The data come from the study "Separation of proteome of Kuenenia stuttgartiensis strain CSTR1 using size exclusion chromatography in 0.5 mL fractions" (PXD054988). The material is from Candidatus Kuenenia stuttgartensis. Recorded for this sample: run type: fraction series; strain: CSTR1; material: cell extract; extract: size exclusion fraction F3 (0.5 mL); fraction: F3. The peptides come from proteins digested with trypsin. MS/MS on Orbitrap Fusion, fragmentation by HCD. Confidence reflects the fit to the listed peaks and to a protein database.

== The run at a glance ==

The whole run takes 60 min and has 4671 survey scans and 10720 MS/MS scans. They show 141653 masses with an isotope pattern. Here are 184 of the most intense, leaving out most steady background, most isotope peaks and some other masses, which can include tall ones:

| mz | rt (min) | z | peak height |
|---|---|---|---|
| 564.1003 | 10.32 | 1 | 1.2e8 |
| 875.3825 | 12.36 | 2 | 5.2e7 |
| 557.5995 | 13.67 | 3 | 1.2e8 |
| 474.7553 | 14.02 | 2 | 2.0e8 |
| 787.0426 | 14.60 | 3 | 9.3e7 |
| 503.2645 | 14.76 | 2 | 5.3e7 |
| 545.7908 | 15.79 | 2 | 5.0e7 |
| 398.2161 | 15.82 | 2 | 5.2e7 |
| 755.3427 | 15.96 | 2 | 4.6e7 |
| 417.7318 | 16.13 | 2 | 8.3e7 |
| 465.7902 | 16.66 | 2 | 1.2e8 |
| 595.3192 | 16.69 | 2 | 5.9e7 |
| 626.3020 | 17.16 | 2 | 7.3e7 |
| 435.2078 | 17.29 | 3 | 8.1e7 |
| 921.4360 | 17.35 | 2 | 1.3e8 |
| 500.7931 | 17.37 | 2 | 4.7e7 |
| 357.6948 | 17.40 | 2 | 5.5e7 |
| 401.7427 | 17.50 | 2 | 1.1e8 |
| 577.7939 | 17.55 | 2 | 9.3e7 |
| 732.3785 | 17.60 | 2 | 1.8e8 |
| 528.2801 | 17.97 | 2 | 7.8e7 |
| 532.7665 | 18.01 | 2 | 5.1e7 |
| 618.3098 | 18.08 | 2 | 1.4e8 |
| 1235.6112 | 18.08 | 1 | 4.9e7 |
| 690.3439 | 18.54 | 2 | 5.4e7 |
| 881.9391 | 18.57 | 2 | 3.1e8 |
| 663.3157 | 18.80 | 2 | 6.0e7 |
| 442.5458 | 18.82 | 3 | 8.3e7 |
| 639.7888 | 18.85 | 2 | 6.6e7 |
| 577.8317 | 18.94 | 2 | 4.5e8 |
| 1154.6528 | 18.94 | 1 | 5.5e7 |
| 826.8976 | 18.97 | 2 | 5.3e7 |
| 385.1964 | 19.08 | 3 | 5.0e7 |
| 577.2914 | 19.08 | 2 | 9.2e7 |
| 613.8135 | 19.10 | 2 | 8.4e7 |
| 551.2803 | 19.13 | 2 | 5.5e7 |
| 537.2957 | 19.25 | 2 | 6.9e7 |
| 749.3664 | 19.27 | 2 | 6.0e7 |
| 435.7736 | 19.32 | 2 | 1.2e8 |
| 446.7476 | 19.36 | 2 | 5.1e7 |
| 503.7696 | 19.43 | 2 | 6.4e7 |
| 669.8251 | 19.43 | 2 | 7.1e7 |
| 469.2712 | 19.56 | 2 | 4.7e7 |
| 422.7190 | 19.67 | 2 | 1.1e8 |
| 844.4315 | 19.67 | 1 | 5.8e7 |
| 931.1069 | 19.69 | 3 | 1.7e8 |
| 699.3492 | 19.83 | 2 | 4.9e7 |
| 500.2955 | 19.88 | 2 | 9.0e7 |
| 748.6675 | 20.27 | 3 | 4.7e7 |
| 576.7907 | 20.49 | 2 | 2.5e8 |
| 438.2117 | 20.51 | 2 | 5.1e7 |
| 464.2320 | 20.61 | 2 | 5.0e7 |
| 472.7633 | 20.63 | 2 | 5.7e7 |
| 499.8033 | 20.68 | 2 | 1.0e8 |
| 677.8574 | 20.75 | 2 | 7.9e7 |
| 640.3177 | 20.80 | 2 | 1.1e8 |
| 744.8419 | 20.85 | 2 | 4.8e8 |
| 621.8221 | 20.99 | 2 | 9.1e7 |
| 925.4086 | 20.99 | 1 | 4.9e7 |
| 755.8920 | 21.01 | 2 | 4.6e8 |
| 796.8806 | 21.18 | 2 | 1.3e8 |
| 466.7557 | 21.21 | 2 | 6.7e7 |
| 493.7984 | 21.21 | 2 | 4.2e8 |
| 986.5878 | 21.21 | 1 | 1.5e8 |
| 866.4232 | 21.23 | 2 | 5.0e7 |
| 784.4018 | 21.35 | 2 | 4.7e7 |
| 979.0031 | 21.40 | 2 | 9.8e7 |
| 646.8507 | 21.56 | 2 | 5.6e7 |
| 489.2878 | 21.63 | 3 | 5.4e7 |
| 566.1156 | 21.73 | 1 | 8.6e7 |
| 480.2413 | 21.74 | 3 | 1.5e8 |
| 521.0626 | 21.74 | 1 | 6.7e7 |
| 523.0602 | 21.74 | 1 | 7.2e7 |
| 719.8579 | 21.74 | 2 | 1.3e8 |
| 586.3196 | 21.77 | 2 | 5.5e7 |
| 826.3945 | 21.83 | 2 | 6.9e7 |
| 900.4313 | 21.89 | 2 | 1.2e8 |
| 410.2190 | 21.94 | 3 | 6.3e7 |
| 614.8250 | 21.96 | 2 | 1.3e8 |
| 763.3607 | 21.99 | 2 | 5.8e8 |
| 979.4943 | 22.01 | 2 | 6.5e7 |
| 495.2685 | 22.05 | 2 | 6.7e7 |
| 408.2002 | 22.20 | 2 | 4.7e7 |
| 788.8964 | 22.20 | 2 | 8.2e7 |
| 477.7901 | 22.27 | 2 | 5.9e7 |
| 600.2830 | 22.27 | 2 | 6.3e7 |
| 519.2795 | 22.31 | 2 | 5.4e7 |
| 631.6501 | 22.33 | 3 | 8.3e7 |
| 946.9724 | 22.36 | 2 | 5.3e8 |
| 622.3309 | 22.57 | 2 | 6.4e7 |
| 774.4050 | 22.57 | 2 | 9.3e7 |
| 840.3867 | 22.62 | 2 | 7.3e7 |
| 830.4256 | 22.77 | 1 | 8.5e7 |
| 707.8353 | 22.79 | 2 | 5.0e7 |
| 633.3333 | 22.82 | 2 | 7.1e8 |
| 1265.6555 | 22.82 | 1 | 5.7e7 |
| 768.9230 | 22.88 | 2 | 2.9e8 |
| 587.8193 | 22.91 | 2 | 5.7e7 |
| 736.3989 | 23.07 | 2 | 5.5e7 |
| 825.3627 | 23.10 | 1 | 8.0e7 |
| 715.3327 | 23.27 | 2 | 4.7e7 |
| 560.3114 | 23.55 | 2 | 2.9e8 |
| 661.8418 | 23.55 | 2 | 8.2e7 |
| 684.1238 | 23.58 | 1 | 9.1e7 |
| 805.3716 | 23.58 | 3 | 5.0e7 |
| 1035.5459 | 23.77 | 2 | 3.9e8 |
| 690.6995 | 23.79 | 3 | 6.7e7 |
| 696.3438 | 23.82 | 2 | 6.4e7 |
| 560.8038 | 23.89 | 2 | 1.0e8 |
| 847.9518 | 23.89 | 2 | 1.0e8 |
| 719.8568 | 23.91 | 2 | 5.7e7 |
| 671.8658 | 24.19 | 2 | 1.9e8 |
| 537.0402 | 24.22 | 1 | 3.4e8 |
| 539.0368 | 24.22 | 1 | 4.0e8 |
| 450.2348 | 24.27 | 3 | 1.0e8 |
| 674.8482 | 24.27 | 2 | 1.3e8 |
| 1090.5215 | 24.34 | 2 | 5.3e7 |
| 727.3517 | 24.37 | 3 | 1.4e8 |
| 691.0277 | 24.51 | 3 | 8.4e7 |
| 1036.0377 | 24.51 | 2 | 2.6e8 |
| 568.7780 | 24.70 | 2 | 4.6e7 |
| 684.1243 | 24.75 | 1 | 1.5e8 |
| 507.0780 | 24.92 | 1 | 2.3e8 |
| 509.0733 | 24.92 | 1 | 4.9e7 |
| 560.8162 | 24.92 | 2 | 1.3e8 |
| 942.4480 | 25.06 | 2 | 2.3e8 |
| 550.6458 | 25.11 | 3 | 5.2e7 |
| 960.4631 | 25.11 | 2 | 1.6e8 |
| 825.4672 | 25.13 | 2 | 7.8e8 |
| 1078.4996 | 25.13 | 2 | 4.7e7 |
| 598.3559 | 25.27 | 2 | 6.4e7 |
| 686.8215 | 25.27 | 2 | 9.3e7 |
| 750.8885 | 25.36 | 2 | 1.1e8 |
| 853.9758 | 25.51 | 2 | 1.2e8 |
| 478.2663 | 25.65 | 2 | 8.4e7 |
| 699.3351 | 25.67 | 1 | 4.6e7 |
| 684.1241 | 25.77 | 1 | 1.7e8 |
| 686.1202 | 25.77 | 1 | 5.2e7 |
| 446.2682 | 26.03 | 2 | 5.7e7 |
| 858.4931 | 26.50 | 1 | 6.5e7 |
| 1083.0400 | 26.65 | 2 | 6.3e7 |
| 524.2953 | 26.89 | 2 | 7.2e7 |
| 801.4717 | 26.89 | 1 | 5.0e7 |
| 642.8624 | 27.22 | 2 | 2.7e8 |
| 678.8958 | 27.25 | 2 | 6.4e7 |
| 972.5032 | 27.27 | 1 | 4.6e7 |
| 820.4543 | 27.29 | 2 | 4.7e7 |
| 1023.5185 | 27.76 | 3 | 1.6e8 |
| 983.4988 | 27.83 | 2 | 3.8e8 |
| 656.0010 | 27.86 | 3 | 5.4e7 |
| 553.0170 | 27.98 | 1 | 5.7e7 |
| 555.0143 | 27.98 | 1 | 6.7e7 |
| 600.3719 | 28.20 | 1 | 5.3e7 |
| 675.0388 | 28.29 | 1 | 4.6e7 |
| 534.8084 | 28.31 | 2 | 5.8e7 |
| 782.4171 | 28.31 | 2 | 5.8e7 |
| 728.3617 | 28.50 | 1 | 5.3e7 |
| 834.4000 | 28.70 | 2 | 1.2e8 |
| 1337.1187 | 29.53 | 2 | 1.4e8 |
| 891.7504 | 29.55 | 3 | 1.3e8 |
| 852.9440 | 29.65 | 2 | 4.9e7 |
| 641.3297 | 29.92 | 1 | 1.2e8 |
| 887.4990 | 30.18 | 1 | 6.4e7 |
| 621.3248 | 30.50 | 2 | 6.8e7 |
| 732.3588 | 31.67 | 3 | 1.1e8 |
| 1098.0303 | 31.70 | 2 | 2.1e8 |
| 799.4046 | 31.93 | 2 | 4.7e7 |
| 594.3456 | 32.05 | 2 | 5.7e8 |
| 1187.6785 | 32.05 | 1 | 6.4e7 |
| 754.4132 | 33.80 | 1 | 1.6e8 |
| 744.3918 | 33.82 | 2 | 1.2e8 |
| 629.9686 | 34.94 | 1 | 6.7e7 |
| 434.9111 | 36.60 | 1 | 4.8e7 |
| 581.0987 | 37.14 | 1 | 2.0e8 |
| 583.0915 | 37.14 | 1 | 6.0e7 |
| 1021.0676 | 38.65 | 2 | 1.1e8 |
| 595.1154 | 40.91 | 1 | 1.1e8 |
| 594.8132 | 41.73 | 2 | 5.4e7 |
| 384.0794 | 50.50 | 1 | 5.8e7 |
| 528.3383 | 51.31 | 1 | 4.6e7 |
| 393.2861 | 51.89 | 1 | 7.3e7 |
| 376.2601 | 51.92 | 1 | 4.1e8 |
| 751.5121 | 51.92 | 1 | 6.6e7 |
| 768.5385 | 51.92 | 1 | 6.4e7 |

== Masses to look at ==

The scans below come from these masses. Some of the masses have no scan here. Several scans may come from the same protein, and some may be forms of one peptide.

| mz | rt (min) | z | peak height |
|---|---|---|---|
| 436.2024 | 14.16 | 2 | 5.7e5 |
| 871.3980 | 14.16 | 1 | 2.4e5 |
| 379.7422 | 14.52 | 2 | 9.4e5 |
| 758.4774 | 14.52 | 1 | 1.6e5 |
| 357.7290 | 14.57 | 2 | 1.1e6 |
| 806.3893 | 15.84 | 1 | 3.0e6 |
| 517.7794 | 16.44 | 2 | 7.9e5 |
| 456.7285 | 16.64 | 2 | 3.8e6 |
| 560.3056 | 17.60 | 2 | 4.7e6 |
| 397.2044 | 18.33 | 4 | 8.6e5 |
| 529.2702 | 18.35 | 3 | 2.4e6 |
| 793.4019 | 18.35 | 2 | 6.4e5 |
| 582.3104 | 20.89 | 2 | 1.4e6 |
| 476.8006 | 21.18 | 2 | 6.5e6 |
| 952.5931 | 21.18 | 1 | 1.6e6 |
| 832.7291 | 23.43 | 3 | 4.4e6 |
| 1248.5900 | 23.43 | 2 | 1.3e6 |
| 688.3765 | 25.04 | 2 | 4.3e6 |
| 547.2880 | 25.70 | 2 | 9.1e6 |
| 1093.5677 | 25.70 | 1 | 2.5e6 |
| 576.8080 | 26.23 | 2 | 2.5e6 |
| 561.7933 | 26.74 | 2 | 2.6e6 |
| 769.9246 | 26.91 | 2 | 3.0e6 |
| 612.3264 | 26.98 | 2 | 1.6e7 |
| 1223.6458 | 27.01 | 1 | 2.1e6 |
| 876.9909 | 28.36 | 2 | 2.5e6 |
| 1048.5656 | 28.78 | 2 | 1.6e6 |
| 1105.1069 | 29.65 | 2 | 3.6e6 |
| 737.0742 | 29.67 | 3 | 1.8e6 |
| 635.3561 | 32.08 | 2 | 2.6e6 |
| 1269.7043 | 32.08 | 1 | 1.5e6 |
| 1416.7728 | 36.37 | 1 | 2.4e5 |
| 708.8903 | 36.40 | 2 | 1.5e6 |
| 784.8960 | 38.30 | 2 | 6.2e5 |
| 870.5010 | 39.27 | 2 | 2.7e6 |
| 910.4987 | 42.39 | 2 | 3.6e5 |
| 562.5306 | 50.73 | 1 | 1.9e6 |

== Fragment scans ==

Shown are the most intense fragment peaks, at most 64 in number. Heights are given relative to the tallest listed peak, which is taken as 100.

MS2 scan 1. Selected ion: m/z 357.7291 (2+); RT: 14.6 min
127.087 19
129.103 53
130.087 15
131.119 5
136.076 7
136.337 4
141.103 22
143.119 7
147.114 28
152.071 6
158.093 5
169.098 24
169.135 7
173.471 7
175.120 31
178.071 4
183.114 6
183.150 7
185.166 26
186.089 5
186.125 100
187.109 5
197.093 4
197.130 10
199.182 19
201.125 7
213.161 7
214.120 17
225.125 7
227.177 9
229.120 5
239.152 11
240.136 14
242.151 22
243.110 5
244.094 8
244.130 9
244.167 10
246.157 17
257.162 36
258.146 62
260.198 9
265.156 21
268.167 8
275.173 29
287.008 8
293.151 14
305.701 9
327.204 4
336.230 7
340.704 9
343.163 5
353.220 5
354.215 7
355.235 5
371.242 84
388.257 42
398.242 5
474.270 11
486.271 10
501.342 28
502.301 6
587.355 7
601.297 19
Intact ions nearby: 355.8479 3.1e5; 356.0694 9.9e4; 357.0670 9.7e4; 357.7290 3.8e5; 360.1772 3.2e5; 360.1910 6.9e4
Rank 1: LVNAGIK - 40%
Assigned peaks: y1-H2O at 129.103, y1-NH3 at 130.087, y1 at 147.114, a2 at 185.166, b2 at 213.161, y2 at 260.198, b3 at 327.204, y4 at 388.257, b4 at 398.242, y5 at 502.301

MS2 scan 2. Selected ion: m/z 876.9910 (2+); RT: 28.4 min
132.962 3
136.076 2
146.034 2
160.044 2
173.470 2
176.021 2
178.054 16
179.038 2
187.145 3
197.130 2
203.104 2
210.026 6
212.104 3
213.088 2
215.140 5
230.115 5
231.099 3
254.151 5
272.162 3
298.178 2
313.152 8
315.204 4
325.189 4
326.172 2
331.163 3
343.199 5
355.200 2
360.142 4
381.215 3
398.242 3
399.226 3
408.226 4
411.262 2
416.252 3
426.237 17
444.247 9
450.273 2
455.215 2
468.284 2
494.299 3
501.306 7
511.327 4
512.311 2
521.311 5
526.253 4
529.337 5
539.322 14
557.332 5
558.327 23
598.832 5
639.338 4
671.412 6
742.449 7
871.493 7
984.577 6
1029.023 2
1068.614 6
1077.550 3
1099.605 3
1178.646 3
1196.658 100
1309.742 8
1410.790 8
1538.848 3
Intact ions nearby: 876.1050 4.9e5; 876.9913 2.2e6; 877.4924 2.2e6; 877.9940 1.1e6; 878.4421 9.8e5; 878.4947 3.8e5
Rank 1: LTGATLPDIEAIGPASVK - 99%
Assigned peaks: a2 at 187.145, b2-H2O at 197.130, internal TGA-H2O at 212.104, internal PD at 213.088, b2 at 215.140, internal TGA at 230.115, b3-H2O at 254.151, b3 at 272.162, internal GPAS at 313.152, y3-H2O at 315.204, b4-H2O at 325.189, internal LPD at 326.172, internal TGAT at 331.163, b4 at 343.199, internal PASV at 355.200, a5 at 416.252, b5-H2O at 426.237, b5 at 444.247, internal PDIE at 455.215, y5 at 501.306, internal PDIEA at 526.253, a6 at 529.337, b6-H2O at 539.322, b6 at 557.332, y6 at 558.327, y12 2+ at 598.832, internal PDIEAI at 639.338, y7 at 671.412, y8 at 742.449, y9 at 871.493, y10 at 984.577, y11 at 1099.605, y12-H2O at 1178.646, y12 at 1196.658, y13 at 1309.742, y14 at 1410.790, y16 at 1538.848

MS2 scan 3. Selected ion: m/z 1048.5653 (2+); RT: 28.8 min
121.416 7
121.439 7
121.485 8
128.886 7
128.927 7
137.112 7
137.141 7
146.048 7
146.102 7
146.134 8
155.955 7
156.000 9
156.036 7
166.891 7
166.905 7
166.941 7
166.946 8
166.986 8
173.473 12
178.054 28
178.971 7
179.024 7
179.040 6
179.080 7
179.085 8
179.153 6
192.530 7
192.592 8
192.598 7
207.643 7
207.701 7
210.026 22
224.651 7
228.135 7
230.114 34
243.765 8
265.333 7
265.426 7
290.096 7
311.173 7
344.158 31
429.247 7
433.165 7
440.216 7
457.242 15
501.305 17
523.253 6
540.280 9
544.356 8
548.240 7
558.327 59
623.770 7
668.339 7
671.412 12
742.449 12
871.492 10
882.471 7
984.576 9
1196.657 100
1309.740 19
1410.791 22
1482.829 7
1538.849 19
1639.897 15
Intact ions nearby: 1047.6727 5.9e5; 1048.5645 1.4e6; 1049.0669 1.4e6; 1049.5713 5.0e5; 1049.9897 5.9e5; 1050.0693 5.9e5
Relative to scan 2, the neutral mass is about 343.15 Da heavier. Recurring here: that scan's y7, y8, y9, y10, y12, y13, y14 and y16.
Rank 1: TQNLTGATLPDIEAIGPASVK - 99%
Assigned peaks: internal NL at 228.135, b2 at 230.114, b3 at 344.158, a4 at 429.247, b4-NH3 at 440.216, b4 at 457.242, y5 at 501.305, b5-H2O at 540.280, y6 at 558.327, b7-H2O at 668.339, y7 at 671.412, y8 at 742.449, y9 at 871.492, b9-H2O at 882.471, y10 at 984.576, y12 at 1196.657, y13 at 1309.740, y14 at 1410.791, y16 at 1538.849, y17 at 1639.897

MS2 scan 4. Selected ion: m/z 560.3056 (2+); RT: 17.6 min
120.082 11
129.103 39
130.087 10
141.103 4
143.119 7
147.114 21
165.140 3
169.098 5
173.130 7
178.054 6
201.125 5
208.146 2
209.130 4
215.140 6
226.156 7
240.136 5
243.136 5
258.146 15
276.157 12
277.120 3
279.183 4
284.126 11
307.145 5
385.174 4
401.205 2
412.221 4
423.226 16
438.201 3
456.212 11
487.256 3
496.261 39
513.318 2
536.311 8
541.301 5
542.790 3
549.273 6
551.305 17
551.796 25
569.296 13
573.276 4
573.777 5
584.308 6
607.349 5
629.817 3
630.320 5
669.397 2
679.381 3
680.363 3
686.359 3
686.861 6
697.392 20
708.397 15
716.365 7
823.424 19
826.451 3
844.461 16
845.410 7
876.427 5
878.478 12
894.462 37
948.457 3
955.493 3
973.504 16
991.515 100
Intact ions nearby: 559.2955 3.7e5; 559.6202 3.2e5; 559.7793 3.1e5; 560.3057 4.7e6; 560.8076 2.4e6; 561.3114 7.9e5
Rank 1: KPADTALFEK - 99%
Assigned peaks: F immonium at 120.082, y1-H2O at 129.103, y1-NH3 at 130.087, internal PA-CO at 141.103, y1 at 147.114, internal PA at 169.098, b2-H2O at 208.146, b2-NH3 at 209.130, b2 at 226.156, y2-H2O at 258.146, y2 at 276.157, internal FE at 277.120, b3-H2O at 279.183, internal PAD at 284.126, internal PADT at 385.174, internal DTAL at 401.205, b4 at 412.221, y3 at 423.226, internal PADTA at 456.212, b9 2+ at 487.256, y9 2+ at 496.261, y4 at 536.311, precursor-H2O 2+ at 551.305, precursor-NH3 2+ at 551.796, internal PADTAL at 569.296, b6 at 584.308, y5 at 607.349, a7 at 669.397, b7-H2O at 679.381, b7-NH3 at 680.363, b7 at 697.392, y6 at 708.397, y7 at 823.424, b8-H2O at 826.451, b8 at 844.461, y8 at 894.462, b9-H2O at 955.493, b9 at 973.504, y9 at 991.515

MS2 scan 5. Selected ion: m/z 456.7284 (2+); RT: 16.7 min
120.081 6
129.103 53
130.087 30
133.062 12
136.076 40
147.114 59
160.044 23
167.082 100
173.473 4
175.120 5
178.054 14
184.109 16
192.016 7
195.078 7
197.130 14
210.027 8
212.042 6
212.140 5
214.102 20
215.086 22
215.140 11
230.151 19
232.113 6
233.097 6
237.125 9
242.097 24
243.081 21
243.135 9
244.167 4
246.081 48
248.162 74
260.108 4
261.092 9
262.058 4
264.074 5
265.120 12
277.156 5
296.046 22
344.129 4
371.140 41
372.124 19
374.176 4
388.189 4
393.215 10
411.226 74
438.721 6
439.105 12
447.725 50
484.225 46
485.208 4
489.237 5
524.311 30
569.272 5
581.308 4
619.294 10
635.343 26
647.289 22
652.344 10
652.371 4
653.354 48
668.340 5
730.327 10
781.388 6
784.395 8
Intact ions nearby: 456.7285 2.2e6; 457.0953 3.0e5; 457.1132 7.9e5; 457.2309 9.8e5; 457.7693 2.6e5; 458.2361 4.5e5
Rank 1: QMEIYTK - 99%
Assigned peaks: y1-H2O at 129.103, y1-NH3 at 130.087, Y immonium at 136.076, y1 at 147.114, internal EI-CO at 215.140, y2-H2O at 230.151, a2 at 232.113, internal ME-CO at 233.097, internal YT-CO at 237.125, b2-H2O at 242.097, b2-NH3 at 243.081, internal EI at 243.135, y2 at 248.162, b2 at 260.108, internal ME at 261.092, internal YT at 265.120, internal IY at 277.156, b3-H2O at 371.140, b3-NH3 at 372.124, internal MEI at 374.176, y3-H2O at 393.215, y3 at 411.226, precursor-H2O 2+ at 447.725, b4-H2O at 484.225, b4-NH3 at 485.208, y4 at 524.311, y5-H2O at 635.343, b5-H2O at 647.289, y5 at 653.354, y6 at 784.395

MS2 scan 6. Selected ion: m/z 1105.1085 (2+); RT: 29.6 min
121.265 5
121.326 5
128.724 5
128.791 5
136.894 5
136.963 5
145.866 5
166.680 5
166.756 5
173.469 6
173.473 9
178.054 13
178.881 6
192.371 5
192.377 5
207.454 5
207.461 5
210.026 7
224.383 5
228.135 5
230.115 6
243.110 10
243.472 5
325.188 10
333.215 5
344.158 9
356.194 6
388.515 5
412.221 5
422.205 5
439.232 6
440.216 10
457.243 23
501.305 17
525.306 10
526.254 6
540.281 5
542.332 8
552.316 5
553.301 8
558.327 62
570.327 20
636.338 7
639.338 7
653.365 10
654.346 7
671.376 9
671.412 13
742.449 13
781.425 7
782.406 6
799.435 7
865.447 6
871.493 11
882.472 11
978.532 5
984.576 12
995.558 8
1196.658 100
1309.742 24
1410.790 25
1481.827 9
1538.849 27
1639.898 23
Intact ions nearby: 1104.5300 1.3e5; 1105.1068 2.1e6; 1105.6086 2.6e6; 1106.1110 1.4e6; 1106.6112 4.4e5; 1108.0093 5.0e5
Compared with scan 3, the neutral mass is about 113.09 Da heavier. The peaks in common include scan 3's y8, y9, y10, y12, y13, y14, y16 and y17. Shifted by that mass: that scan's b3 to 457.243 (b4 here), b4 to 570.327 (b5 here).
Rank 1: LTQNLTGATLPDIEAIGPASVK - 99%
Assigned peaks: internal NL at 228.135, internal TQ at 230.115, internal QN at 243.110, b3-H2O at 325.188, y3 at 333.215, internal TQN at 344.158, internal QNL at 356.194, b4-H2O at 439.232, b4-NH3 at 440.216, b4 at 457.243, y5 at 501.305, internal PDIEA at 526.254, a5 at 542.332, b5-H2O at 552.316, b5-NH3 at 553.301, y6 at 558.327, b5 at 570.327, internal PDIEAI at 639.338, b6-H2O at 653.365, b6-NH3 at 654.346, b6 at 671.376, y7 at 671.412, y8 at 742.449, b8-H2O at 781.425, b8-NH3 at 782.406, b8 at 799.435, y9 at 871.493, b9-H2O at 882.472, y10 at 984.576, b10-H2O at 995.558, y12 at 1196.658, y13 at 1309.742, y14 at 1410.790, y15 at 1481.827, y16 at 1538.849, y17 at 1639.898

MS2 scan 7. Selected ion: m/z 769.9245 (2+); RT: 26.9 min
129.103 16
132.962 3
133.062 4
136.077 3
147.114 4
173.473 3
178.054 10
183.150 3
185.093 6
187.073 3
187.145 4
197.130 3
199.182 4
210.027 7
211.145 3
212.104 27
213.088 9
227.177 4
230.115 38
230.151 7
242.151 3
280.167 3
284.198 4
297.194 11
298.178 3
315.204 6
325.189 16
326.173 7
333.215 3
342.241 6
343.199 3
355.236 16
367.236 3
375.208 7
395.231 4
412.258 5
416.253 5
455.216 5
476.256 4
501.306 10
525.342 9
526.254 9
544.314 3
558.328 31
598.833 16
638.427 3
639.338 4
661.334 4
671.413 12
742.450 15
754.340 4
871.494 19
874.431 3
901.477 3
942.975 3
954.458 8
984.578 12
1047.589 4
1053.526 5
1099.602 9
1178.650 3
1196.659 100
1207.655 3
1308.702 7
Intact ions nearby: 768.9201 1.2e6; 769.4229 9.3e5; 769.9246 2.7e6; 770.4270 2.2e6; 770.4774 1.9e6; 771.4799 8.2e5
Relative to scan 2, this peptide measures about 214.13 Da lighter. Shared peaks include scan 2's y6, y7, y8, y9, y10, y11, y12 and y12 2+. Moved by the same mass: that scan's b5 to 230.115 (b3 here), b6 to 343.199 (b4 here).
Rank 1: GATLPDIEAIGPASVK - 99%
Assigned peaks: y1-H2O at 129.103, y1 at 147.114, internal LP-CO at 183.150, internal PD-CO at 185.093, internal LP at 211.145, b3-H2O at 212.104, internal PD at 213.088, b3 at 230.115, internal AIG at 242.151, y3-H2O at 315.204, b4-H2O at 325.189, internal LPD at 326.173, y3 at 333.215, b4 at 343.199, internal PDIE at 455.216, y5 at 501.306, internal PDIEA at 526.254, y6 at 558.328, y12 2+ at 598.833, internal PDIEAI at 639.338, y7 at 671.413, y8 at 742.450, y9 at 871.494, y10 at 984.578, y11 at 1099.602, y12-H2O at 1178.650, y12 at 1196.659

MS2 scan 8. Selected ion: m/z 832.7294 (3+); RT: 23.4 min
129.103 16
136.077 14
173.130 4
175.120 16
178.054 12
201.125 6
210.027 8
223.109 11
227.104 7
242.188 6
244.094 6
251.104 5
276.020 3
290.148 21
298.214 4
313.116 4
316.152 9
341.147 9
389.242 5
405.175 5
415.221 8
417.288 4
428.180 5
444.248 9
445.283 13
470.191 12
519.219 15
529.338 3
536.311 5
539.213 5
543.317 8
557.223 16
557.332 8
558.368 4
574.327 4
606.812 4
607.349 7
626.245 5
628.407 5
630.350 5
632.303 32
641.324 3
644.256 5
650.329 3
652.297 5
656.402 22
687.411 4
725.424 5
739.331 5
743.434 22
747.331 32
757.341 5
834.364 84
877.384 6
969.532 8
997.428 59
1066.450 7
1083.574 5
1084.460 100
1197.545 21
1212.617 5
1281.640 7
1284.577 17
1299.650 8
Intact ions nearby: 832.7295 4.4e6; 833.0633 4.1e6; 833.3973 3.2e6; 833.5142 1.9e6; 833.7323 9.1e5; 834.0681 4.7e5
Rank 1: LKSDIVSPENESLSYSDLNDDR - 99%
Assigned peaks: Y immonium at 136.077, internal SL-CO at 173.130, y1 at 175.120, internal SL at 201.125, internal SY-CO at 223.109, internal PE at 227.104, b2 at 242.188, internal EN at 244.094, internal SY at 251.104, y2 at 290.148, internal SDI at 316.152, internal PEN at 341.147, y3 at 405.175, internal SDIV at 415.221, internal SPEN at 428.180, b4 at 444.248, internal PENE at 470.191, y4 at 519.219, a5 at 529.338, internal PENES at 557.223, b5 at 557.332, b11 2+ at 606.812, a6 at 628.407, y5 at 632.303, b12-H2O 2+ at 641.324, b12 2+ at 650.329, b6 at 656.402, b7-H2O at 725.424, b7 at 743.434, y6 at 747.331, y7 at 834.364, y15 2+ at 877.384, b9 at 969.532, y8 at 997.428, y9-H2O at 1066.450, b10 at 1083.574, y9 at 1084.460, y10 at 1197.545, b11 at 1212.617, b12-H2O at 1281.640, y11 at 1284.577, b12 at 1299.650

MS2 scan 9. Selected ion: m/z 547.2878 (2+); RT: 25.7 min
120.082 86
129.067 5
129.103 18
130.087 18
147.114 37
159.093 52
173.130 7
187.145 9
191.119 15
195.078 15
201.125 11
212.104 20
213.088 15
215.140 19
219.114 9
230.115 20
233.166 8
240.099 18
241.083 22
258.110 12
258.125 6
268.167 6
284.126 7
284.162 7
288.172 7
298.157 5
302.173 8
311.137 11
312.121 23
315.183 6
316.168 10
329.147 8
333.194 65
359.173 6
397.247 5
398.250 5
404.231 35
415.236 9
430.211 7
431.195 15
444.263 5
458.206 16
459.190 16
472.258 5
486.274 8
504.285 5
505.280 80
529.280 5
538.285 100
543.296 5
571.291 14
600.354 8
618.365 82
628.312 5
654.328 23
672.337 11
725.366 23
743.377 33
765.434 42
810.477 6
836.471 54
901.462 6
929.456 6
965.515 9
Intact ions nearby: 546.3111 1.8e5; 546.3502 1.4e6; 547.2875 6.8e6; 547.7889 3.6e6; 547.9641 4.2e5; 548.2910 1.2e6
Rank 1: QEAFLTAWK - 99%
Assigned peaks: F immonium at 120.082, y1-H2O at 129.103, y1-NH3 at 130.087, y1 at 147.114, W immonium at 159.093, internal LT-CO at 187.145, internal AF-CO at 191.119, internal LT at 215.140, internal AF at 219.114, a2 at 230.115, b2-H2O at 240.099, b2-NH3 at 241.083, b2 at 258.110, internal AW at 258.125, b3-H2O at 311.137, b3-NH3 at 312.121, y2-H2O at 315.183, y2-NH3 at 316.168, b3 at 329.147, y2 at 333.194, internal TAW at 359.173, y3 at 404.231, b4-H2O at 458.206, b4-NH3 at 459.190, internal LTAW at 472.258, y4 at 505.280, precursor-H2O 2+ at 538.285, b5-H2O at 571.291, y5-H2O at 600.354, y5 at 618.365, b6-H2O at 672.337, b7-H2O at 743.377, y6 at 765.434, y7 at 836.471, b8-H2O at 929.456, y8 at 965.515

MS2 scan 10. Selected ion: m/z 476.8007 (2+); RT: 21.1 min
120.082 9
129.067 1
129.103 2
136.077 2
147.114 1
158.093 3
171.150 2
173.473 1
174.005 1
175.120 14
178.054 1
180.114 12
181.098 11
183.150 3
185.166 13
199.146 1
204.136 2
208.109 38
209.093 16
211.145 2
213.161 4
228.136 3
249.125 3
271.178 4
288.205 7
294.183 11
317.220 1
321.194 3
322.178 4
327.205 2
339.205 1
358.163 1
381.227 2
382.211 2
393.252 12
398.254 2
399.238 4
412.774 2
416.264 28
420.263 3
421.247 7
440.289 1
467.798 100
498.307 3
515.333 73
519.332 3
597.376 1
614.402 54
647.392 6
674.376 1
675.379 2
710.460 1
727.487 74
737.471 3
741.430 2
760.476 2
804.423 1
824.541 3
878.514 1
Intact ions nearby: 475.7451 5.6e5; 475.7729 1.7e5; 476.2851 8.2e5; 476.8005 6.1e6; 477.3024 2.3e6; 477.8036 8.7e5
Rank 1: QPIVVQLR - 99%
Assigned peaks: y1-NH3 at 158.093, internal VV-CO at 171.150, y1 at 175.120, internal PI-CO at 183.150, internal IV-CO at 185.166, internal VV at 199.146, b2-H2O at 208.109, b2-NH3 at 209.093, internal PI at 211.145, internal IV at 213.161, internal VQ at 228.136, y2-NH3 at 271.178, y2 at 288.205, b3-H2O at 321.194, b3-NH3 at 322.178, internal VVQ at 327.205, b3 at 339.205, y3-H2O at 398.254, y3-NH3 at 399.238, y7 2+ at 412.774, y3 at 416.264, b4-H2O at 420.263, b4-NH3 at 421.247, internal IVVQ at 440.289, precursor-H2O 2+ at 467.798, y4-NH3 at 498.307, y4 at 515.333, b5-H2O at 519.332, y5-NH3 at 597.376, y5 at 614.402, b6-H2O at 647.392, y6-NH3 at 710.460, y6 at 727.487, b7-H2O at 760.476, y7 at 824.541

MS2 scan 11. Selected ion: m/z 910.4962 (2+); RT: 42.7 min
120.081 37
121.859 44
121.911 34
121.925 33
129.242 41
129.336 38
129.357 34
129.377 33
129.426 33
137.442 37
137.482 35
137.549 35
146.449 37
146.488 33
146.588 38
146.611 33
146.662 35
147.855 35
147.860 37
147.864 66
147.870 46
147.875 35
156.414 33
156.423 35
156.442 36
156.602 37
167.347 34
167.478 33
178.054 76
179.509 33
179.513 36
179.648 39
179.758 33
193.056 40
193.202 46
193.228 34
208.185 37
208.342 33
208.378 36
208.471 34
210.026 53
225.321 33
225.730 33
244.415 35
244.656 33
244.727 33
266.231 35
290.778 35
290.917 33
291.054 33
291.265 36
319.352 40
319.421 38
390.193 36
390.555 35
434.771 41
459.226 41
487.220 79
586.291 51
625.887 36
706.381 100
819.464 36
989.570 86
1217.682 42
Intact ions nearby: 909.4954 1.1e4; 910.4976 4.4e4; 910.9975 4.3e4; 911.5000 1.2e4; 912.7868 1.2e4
Rank 1: QLDFVDIGLLPAIDYK - 70%
Assigned peaks: F immonium at 120.081, b4-NH3 at 487.220, b5-NH3 at 586.291, y6 at 706.381, y7 at 819.464, y9 at 989.570, y11 at 1217.682

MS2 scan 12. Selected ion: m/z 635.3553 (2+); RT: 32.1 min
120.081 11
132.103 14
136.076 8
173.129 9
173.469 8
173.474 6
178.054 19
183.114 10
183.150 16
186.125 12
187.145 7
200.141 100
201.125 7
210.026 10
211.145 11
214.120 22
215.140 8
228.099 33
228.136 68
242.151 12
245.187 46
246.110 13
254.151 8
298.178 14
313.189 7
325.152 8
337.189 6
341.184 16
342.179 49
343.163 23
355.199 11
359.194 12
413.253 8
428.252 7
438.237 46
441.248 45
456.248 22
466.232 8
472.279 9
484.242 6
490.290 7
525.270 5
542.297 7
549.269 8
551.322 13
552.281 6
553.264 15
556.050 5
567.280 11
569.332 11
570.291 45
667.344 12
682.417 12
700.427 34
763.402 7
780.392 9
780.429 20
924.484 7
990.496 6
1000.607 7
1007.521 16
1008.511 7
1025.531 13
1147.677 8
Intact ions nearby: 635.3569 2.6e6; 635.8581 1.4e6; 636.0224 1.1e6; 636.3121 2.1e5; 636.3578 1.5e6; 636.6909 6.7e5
Rank 1: NINVEPISGTLL - 99%
Assigned peaks: y1 at 132.103, internal IS-CO at 173.129, internal IS-H2O at 183.114, internal PI-CO at 183.150, internal NV-CO at 186.125, internal TL-CO at 187.145, a2 at 200.141, internal IS at 201.125, internal PI at 211.145, internal NV at 214.120, internal TL at 215.140, internal SGT-H2O at 228.099, b2 at 228.136, y2 at 245.187, internal SGT at 246.110, internal PIS at 298.178, b3-NH3 at 325.152, b3 at 342.179, internal NVE at 343.163, internal PISG at 355.199, internal ISGT at 359.194, a4 at 413.253, b4 at 441.248, internal INVE at 456.248, y5-H2O at 472.279, y5 at 490.290, a5 at 542.297, b5-H2O at 552.281, b5-NH3 at 553.264, internal PISGTL at 569.332, b5 at 570.291, b6 at 667.344, y7-H2O at 682.417, y7 at 700.427, b7-NH3 at 763.402, b7 at 780.429, b9 at 924.484, b10-H2O at 1007.521, b10-NH3 at 1008.511, b10 at 1025.531

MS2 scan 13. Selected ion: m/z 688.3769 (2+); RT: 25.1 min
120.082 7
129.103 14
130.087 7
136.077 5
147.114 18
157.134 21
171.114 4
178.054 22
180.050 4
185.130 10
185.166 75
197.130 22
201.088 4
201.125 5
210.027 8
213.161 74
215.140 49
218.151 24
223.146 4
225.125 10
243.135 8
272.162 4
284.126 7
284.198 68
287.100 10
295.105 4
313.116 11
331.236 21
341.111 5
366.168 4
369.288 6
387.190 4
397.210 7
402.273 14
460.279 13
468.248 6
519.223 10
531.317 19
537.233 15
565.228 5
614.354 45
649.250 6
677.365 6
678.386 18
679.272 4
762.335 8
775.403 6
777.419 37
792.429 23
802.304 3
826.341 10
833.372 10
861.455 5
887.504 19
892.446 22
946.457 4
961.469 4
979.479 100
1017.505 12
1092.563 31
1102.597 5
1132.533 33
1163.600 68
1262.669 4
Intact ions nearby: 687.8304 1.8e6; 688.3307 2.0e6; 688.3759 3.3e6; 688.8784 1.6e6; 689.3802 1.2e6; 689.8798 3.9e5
Rank 1: IVAISDYPDALAK - 99%
Assigned peaks: y1-H2O at 129.103, y1-NH3 at 130.087, Y immonium at 136.077, y1 at 147.114, internal AI-CO at 157.134, internal VA at 171.114, internal AI at 185.130, a2 at 185.166, y2-NH3 at 201.125, b2 at 213.161, y2 at 218.151, internal AIS at 272.162, internal PDA at 284.126, b3 at 284.198, y3 at 331.236, internal AISD at 387.190, internal PDAL at 397.210, y4 at 402.273, internal PDALA at 468.248, y6 at 614.354, y7 at 777.419, y8 at 892.446, y9-H2O at 961.469, y9 at 979.479, y10 at 1092.563, y11 at 1163.600, y12 at 1262.669

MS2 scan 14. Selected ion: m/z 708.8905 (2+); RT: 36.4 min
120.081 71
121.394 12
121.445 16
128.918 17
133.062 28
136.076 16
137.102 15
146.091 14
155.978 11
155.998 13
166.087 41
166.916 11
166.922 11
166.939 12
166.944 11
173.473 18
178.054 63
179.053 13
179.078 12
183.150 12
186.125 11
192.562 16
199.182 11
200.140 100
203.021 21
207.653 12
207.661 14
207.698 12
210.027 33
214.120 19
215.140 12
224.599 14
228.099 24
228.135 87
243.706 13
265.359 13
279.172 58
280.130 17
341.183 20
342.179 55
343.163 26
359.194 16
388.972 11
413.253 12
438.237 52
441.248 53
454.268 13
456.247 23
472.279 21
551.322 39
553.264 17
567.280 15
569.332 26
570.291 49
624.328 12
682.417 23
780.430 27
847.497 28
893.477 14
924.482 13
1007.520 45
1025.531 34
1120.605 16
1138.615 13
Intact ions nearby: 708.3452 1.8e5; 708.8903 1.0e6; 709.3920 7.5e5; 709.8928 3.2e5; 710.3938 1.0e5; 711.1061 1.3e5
Against scan 12, the neutral mass is about 147.07 Da heavier. The peaks in common include that scan's b2, b3, b4, b5, b7, b9 and b10. Shifted by that mass: scan 12's y1 to 279.172 (y2 here), y7 to 847.497 (y8 here).
Rank 1: NINVEPISGTLLF - 99%
Assigned peaks: F immonium at 120.081, y1 at 166.087, internal NV-CO at 186.125, a2 at 200.140, internal NV at 214.120, internal TL at 215.140, b2 at 228.135, y2 at 279.172, b3 at 342.179, internal NVE at 343.163, internal ISGT at 359.194, a4 at 413.253, b4 at 441.248, internal INVE at 456.247, b5-NH3 at 553.264, internal PISGTL at 569.332, b5 at 570.291, b7 at 780.430, y8 at 847.497, b9 at 924.482, b10-H2O at 1007.520, b10 at 1025.531, b11-H2O at 1120.605, b11 at 1138.615

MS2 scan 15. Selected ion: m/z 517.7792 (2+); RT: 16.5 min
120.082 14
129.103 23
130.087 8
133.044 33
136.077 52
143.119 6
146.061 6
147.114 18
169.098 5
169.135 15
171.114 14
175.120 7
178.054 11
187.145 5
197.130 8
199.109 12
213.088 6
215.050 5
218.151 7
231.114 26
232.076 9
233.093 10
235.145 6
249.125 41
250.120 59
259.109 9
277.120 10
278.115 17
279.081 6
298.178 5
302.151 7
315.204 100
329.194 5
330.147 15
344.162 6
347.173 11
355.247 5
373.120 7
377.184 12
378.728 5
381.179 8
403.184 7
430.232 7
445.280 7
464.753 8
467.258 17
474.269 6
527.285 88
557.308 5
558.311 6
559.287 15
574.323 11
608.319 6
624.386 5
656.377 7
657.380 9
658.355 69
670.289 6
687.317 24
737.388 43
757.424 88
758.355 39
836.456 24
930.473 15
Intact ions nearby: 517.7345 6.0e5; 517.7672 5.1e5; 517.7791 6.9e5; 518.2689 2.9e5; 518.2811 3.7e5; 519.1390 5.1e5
Rank 1: TPVYEAQVK - 99%
Assigned peaks: y1-H2O at 129.103, y1-NH3 at 130.087, Y immonium at 136.077, y1 at 147.114, a2 at 171.114, b2 at 199.109, b3 at 298.178, y4 at 445.280, y8 2+ at 467.258, y5 at 574.323, y6 at 737.388, y7 at 836.456

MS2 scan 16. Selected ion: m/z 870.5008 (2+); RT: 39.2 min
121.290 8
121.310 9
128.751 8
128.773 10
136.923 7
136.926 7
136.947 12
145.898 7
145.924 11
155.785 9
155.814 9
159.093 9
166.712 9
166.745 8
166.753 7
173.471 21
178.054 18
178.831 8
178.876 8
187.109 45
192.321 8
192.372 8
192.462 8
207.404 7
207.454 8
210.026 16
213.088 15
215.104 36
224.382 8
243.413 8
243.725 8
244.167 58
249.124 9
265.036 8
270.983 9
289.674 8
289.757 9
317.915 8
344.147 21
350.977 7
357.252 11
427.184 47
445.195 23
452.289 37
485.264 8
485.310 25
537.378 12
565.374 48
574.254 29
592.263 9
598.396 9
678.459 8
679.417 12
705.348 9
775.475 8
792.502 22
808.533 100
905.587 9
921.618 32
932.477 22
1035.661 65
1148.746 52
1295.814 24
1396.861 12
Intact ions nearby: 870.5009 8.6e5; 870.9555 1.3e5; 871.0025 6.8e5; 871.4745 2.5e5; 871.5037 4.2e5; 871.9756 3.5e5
Rank 1: DVETFLNLPLLGAIPK - 99%
Assigned peaks: a2 at 187.109, b2 at 215.104, y2 at 244.167, internal TF at 249.124, b3 at 344.147, y3 at 357.252, b4-H2O at 427.184, b4 at 445.195, internal PLLGA at 452.289, y5 at 485.310, internal PLLGAI at 565.374, b5-H2O at 574.254, b5 at 592.263, y6 at 598.396, b6 at 705.348, y8 at 808.533, y9 at 921.618, b8 at 932.477, y10 at 1035.661, y11 at 1148.746, y12 at 1295.814, y13 at 1396.861

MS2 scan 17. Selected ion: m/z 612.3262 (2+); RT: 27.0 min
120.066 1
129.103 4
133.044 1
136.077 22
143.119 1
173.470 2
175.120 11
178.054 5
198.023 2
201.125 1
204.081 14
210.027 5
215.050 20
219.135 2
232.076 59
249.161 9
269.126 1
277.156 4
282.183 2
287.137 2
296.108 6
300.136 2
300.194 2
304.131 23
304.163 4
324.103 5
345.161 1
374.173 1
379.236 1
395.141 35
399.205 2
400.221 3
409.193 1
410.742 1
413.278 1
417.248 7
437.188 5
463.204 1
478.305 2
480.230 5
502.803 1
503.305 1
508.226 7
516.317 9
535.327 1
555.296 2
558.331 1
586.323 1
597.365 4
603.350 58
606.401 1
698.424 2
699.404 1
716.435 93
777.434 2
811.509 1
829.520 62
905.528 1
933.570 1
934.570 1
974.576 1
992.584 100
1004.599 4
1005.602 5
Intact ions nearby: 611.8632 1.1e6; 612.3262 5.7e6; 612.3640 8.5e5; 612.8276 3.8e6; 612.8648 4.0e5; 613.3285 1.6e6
Rank 1: AC[Carbamidomethyl]YIISVIER - 99%
Assigned peaks: C(cam) immonium at 133.044, Y immonium at 136.077, y1 at 175.120, internal IS at 201.125, a2 at 204.081, b2 at 232.076, internal YI-CO at 249.161, internal YI at 277.156, internal ISV-H2O at 282.183, y2-NH3 at 287.137, internal C[Carbamidomethyl]Y-CO at 296.108, internal ISV at 300.194, y2 at 304.163, internal C[Carbamidomethyl]Y at 324.103, b3 at 395.141, y3-NH3 at 400.221, internal IISV at 413.278, y3 at 417.248, internal C[Carbamidomethyl]YI at 437.188, a4 at 480.230, b4 at 508.226, y4 at 516.317, y5-NH3 at 586.323, y5 at 603.350, y6-H2O at 698.424, y6-NH3 at 699.404, y6 at 716.435, y7-H2O at 811.509, y7 at 829.520, y8-H2O at 974.576, y8 at 992.584

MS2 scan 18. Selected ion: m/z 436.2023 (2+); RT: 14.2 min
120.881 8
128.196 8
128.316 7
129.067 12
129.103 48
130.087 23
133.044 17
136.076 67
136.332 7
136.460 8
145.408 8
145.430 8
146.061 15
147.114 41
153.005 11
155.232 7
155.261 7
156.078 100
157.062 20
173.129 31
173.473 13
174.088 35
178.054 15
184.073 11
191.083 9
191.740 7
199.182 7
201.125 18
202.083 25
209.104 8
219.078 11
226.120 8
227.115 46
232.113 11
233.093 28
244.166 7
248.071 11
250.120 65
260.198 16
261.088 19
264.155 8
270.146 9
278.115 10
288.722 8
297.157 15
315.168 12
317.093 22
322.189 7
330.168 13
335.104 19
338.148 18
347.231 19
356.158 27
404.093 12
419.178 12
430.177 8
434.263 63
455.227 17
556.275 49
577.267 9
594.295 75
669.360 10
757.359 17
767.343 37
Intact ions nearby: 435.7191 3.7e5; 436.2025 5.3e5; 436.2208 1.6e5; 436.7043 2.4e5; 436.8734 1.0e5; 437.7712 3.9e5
Rank 1: NYC[Carbamidomethyl]SSLK - 98%
Assigned peaks: y1-H2O at 129.103, y1-NH3 at 130.087, C(cam) immonium at 133.044, Y immonium at 136.076, y1 at 147.114, a2 at 250.120, y2 at 260.198, b2-NH3 at 261.088, b2 at 278.115, internal C[Carbamidomethyl]SS-H2O at 317.093, internal C[Carbamidomethyl]SS at 335.104, y3 at 347.231, y4 at 434.263, y5-NH3 at 577.267, y5 at 594.295, y6 at 757.359

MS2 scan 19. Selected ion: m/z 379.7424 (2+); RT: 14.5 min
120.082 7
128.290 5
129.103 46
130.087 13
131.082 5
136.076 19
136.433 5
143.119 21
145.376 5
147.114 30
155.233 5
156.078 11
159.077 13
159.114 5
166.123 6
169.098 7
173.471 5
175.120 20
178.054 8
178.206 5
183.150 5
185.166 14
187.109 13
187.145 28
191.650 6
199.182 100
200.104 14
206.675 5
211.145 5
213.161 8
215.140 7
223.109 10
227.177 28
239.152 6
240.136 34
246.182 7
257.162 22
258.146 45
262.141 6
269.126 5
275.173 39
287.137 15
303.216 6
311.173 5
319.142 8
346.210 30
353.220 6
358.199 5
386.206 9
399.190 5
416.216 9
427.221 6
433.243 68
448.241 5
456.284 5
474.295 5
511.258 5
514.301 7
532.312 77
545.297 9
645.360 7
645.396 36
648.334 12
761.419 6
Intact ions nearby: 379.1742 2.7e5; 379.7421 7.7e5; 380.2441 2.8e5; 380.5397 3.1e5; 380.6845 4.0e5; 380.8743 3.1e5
Rank 1: ILVSAQK - 98%
Assigned peaks: y1-H2O at 129.103, y1-NH3 at 130.087, internal SA-CO at 131.082, y1 at 147.114, internal SA at 159.077, internal VS-CO at 159.114, internal VS-H2O at 169.098, internal LV-CO at 185.166, internal VS at 187.109, a2 at 199.182, internal AQ at 200.104, internal LV at 213.161, b2 at 227.177, y2-H2O at 257.162, y2-NH3 at 258.146, internal SAQ-H2O at 269.126, y2 at 275.173, internal SAQ at 287.137, y3 at 346.210, internal VSAQ at 386.206, y4-NH3 at 416.216, y4 at 433.243, y5-H2O at 514.301, y5 at 532.312, y6 at 645.396

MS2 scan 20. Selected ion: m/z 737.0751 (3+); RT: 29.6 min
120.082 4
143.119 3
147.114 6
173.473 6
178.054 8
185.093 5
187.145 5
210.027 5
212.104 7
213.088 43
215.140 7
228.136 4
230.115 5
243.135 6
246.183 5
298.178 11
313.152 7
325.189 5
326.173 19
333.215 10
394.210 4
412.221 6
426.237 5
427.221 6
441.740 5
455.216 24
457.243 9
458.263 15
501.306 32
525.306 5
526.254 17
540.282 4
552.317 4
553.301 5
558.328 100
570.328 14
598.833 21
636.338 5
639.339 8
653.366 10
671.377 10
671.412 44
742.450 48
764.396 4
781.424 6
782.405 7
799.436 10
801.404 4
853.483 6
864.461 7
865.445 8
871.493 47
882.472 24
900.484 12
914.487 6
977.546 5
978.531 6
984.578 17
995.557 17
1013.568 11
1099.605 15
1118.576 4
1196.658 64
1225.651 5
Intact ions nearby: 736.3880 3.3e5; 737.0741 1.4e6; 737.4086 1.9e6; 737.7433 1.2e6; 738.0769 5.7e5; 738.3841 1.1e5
Same neutral mass as scan 6, in a different charge state and at about the same time. The peaks in common include that scan's y3, y5, y6, y7, y8, y9, y10 and y12.
Rank 1: LTQNLTGATLPDIEAIGPASVK - 99%
Assigned peaks: y1 at 147.114, internal PD-CO at 185.093, a2 at 187.145, internal TQ-H2O at 212.104, internal PD at 213.088, b2 at 215.140, internal NL at 228.136, internal TQ at 230.115, internal IE at 243.135, y2 at 246.183, internal GPAS at 313.152, b3-H2O at 325.189, b3-NH3 at 326.173, y3 at 333.215, internal TLPD at 427.221, internal PDIE at 455.216, b4 at 457.243, y5 at 501.306, internal PDIEA at 526.254, b5-H2O at 552.317, b5-NH3 at 553.301, y6 at 558.328, b5 at 570.328, y12 2+ at 598.833, internal PDIEAI at 639.339, b6-H2O at 653.366, b6 at 671.377, y7 at 671.412, y8 at 742.450, b8-H2O at 781.424, b8-NH3 at 782.405, b8 at 799.436, y9-H2O at 853.483, y9 at 871.493, b9-H2O at 882.472, b9 at 900.484, y10 at 984.578, b10-H2O at 995.557, b10 at 1013.568, y11 at 1099.605, y12 at 1196.658, b12 at 1225.651

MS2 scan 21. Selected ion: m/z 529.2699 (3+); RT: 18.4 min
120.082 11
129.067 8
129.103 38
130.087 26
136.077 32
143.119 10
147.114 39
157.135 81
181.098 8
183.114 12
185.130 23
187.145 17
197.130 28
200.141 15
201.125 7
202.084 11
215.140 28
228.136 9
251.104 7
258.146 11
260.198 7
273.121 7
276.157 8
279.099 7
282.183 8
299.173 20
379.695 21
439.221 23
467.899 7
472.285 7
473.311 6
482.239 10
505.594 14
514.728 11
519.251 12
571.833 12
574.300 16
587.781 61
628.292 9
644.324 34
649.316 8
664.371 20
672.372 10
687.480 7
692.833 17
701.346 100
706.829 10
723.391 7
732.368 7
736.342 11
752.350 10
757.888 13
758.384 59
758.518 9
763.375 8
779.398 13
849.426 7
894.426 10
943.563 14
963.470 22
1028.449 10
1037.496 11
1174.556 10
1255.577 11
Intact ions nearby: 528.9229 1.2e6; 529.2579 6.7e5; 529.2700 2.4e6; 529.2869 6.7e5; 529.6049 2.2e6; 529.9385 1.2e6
Rank 1: ALNLHERPTDYEK - 99%
Assigned peaks: y1-H2O at 129.103, y1-NH3 at 130.087, Y immonium at 136.077, y1 at 147.114, a2 at 157.135, b2 at 185.130, internal LN-CO at 200.141, internal LN at 228.136, internal DY-CO at 251.104, y2-H2O at 258.146, y2 at 276.157, internal DY at 279.099, b3 at 299.173, y3 at 439.221, y11 3+ at 467.899, y12 3+ at 505.594, y8 2+ at 519.251, b10 2+ at 574.300, y9 2+ at 587.781, y10 2+ at 644.324, y11-NH3 2+ at 692.833, y11 2+ at 701.346, y6 at 752.350, y12 2+ at 757.888, y8 at 1037.496, y9 at 1174.556

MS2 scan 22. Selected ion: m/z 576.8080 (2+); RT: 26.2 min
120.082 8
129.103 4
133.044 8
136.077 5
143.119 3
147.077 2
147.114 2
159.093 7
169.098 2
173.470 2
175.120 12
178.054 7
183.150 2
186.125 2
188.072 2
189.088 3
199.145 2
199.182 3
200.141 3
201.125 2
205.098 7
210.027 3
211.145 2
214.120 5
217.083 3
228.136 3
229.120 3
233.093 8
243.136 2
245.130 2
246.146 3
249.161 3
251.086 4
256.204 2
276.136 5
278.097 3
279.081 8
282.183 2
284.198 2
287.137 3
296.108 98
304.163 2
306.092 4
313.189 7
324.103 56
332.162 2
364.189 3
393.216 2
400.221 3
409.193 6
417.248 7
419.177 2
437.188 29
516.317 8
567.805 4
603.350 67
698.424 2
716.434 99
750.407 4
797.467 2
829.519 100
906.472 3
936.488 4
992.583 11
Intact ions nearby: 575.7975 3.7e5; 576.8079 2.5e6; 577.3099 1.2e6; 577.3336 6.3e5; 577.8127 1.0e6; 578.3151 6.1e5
Relative to scan 17, the neutral mass is about 71.04 Da lighter. Shared peaks include scan 17's y1, y2, y3, y4, y5, y6, y7 and y8. Shifted by that mass: that scan's b3 to 324.103 (b2 here), b4 to 437.188 (b3 here).
Rank 1: C[Carbamidomethyl]YIISVIER - 99%
Assigned peaks: a1 at 133.044, Y immonium at 136.077, y1 at 175.120, internal IS at 201.125, internal IE at 243.136, y2-NH3 at 287.137, a2 at 296.108, y2 at 304.163, b2-H2O at 306.092, b2 at 324.103, y3-NH3 at 400.221, a3 at 409.193, y3 at 417.248, b3-H2O at 419.177, b3 at 437.188, y4 at 516.317, precursor-H2O 2+ at 567.805, y5 at 603.350, y6-H2O at 698.424, y6 at 716.434, y7 at 829.519, y8 at 992.583

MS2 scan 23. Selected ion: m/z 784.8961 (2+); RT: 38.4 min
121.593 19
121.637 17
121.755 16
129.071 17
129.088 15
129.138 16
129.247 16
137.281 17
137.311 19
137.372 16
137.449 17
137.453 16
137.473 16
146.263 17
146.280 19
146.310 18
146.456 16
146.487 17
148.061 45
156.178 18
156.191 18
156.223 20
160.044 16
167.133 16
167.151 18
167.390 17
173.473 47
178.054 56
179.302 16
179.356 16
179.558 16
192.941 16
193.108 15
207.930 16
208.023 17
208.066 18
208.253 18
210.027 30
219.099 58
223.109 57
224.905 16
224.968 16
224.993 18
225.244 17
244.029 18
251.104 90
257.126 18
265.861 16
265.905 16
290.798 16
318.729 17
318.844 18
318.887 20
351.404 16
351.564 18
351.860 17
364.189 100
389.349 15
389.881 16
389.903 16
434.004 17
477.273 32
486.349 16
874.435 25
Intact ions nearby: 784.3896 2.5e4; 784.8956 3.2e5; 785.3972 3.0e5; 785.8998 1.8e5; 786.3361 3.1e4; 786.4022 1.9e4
Rank 1: SYIIFDLEQQLAE - 55%
Assigned peaks: y1 at 148.061, y2 at 219.099, a2 at 223.109, b2 at 251.104, b3 at 364.189, b4 at 477.273

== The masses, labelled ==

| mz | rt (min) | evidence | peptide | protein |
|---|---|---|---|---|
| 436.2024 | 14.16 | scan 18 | NYC[Carbamidomethyl]SSLK | Putative non-specific protein-tyrosine kinase (Q1Q6U3) |
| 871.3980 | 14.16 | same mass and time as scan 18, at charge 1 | NYC[Carbamidomethyl]SSLK | Putative non-specific protein-tyrosine kinase (Q1Q6U3) |
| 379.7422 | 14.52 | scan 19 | ILVSAQK | Putative non-specific protein-tyrosine kinase (Q1Q6U3) |
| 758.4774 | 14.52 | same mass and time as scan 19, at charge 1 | ILVSAQK | Putative non-specific protein-tyrosine kinase (Q1Q6U3) |
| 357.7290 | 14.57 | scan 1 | LVNAGIK (only a guess) | comEB, if the peptide is right |
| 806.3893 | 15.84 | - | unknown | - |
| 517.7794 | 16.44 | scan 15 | TPVYEAQVK | Putative non-specific protein-tyrosine kinase (Q1Q6U3) |
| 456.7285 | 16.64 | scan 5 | QMEIYTK | ppiD |
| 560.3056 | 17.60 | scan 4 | KPADTALFEK | ppiD |
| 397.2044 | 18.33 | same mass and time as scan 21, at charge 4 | ALNLHERPTDYEK | Putative non-specific protein-tyrosine kinase (Q1Q6U3) |
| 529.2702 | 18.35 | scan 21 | ALNLHERPTDYEK | Putative non-specific protein-tyrosine kinase (Q1Q6U3) |
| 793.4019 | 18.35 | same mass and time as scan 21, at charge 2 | ALNLHERPTDYEK | Putative non-specific protein-tyrosine kinase (Q1Q6U3) |
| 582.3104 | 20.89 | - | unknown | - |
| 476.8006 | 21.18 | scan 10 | QPIVVQLR | Putative non-specific protein-tyrosine kinase (Q1Q6U3) |
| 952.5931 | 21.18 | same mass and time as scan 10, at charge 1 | QPIVVQLR | Putative non-specific protein-tyrosine kinase (Q1Q6U3) |
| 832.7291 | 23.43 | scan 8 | LKSDIVSPENESLSYSDLNDDR | Putative non-specific protein-tyrosine kinase (Q1Q6U3) |
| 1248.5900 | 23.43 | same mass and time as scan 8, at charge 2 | LKSDIVSPENESLSYSDLNDDR | Putative non-specific protein-tyrosine kinase (Q1Q6U3) |
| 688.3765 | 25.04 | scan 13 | IVAISDYPDALAK | comEB |
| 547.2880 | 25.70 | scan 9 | QEAFLTAWK | ppiD |
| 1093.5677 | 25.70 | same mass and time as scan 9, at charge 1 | QEAFLTAWK | ppiD |
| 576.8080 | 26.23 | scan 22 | C[Carbamidomethyl]YIISVIER | ppiD |
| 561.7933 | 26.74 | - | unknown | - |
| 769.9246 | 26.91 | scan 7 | GATLPDIEAIGPASVK | Putative non-specific protein-tyrosine kinase (Q1Q6U3) |
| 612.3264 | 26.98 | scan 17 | AC[Carbamidomethyl]YIISVIER | ppiD |
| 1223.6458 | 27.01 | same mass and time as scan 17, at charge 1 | AC[Carbamidomethyl]YIISVIER | ppiD |
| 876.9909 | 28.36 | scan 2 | LTGATLPDIEAIGPASVK | Putative non-specific protein-tyrosine kinase (Q1Q6U3) |
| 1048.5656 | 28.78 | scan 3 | TQNLTGATLPDIEAIGPASVK | Putative non-specific protein-tyrosine kinase (Q1Q6U3) |
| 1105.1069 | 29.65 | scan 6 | LTQNLTGATLPDIEAIGPASVK | Putative non-specific protein-tyrosine kinase (Q1Q6U3) |
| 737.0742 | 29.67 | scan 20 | LTQNLTGATLPDIEAIGPASVK | Putative non-specific protein-tyrosine kinase (Q1Q6U3) |
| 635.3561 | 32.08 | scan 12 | NINVEPISGTLL | Putative non-specific protein-tyrosine kinase (Q1Q6U3) |
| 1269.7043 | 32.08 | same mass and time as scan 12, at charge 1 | NINVEPISGTLL | Putative non-specific protein-tyrosine kinase (Q1Q6U3) |
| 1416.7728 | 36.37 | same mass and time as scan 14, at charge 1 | NINVEPISGTLLF | Putative non-specific protein-tyrosine kinase (Q1Q6U3) |
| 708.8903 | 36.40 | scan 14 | NINVEPISGTLLF | Putative non-specific protein-tyrosine kinase (Q1Q6U3) |
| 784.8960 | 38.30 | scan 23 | SYIIFDLEQQLAE (uncertain) | Putative non-specific protein-tyrosine kinase (Q1Q6U3), if the peptide is right |
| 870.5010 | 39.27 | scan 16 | DVETFLNLPLLGAIPK | Putative non-specific protein-tyrosine kinase (Q1Q6U3) |
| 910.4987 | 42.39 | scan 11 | QLDFVDIGLLPAIDYK (uncertain) | site-specific DNA-methyltransferase (adenine-specific) (A0A2C9CLA9), if the peptide is right |
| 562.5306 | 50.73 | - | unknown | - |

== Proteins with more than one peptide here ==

- Scans 2, 3, 6, 7, 8, 10, 12, 14, 15, 16, 18, 19, 20 and 21: 13 peptides of Putative non-specific protein-tyrosine kinase (KsCSTR_35100, Q1Q6U3, Kuenenia stuttgartiensis). These scans cover residues 41-56, 94-113, 126-147, 182-194, 237-244, 250-271 and 321-336 of its 557 residues. Scan 23 may belong here too.
- Scans 4, 5, 9, 17 and 22: 5 peptides of Peptidyl-prolyl cis-trans isomerase ppiD (ppiD, Q1Q206, Kuenenia stuttgartiensis). These scans cover residues 527-546, 560-568 and 574-580 of its 582 residues.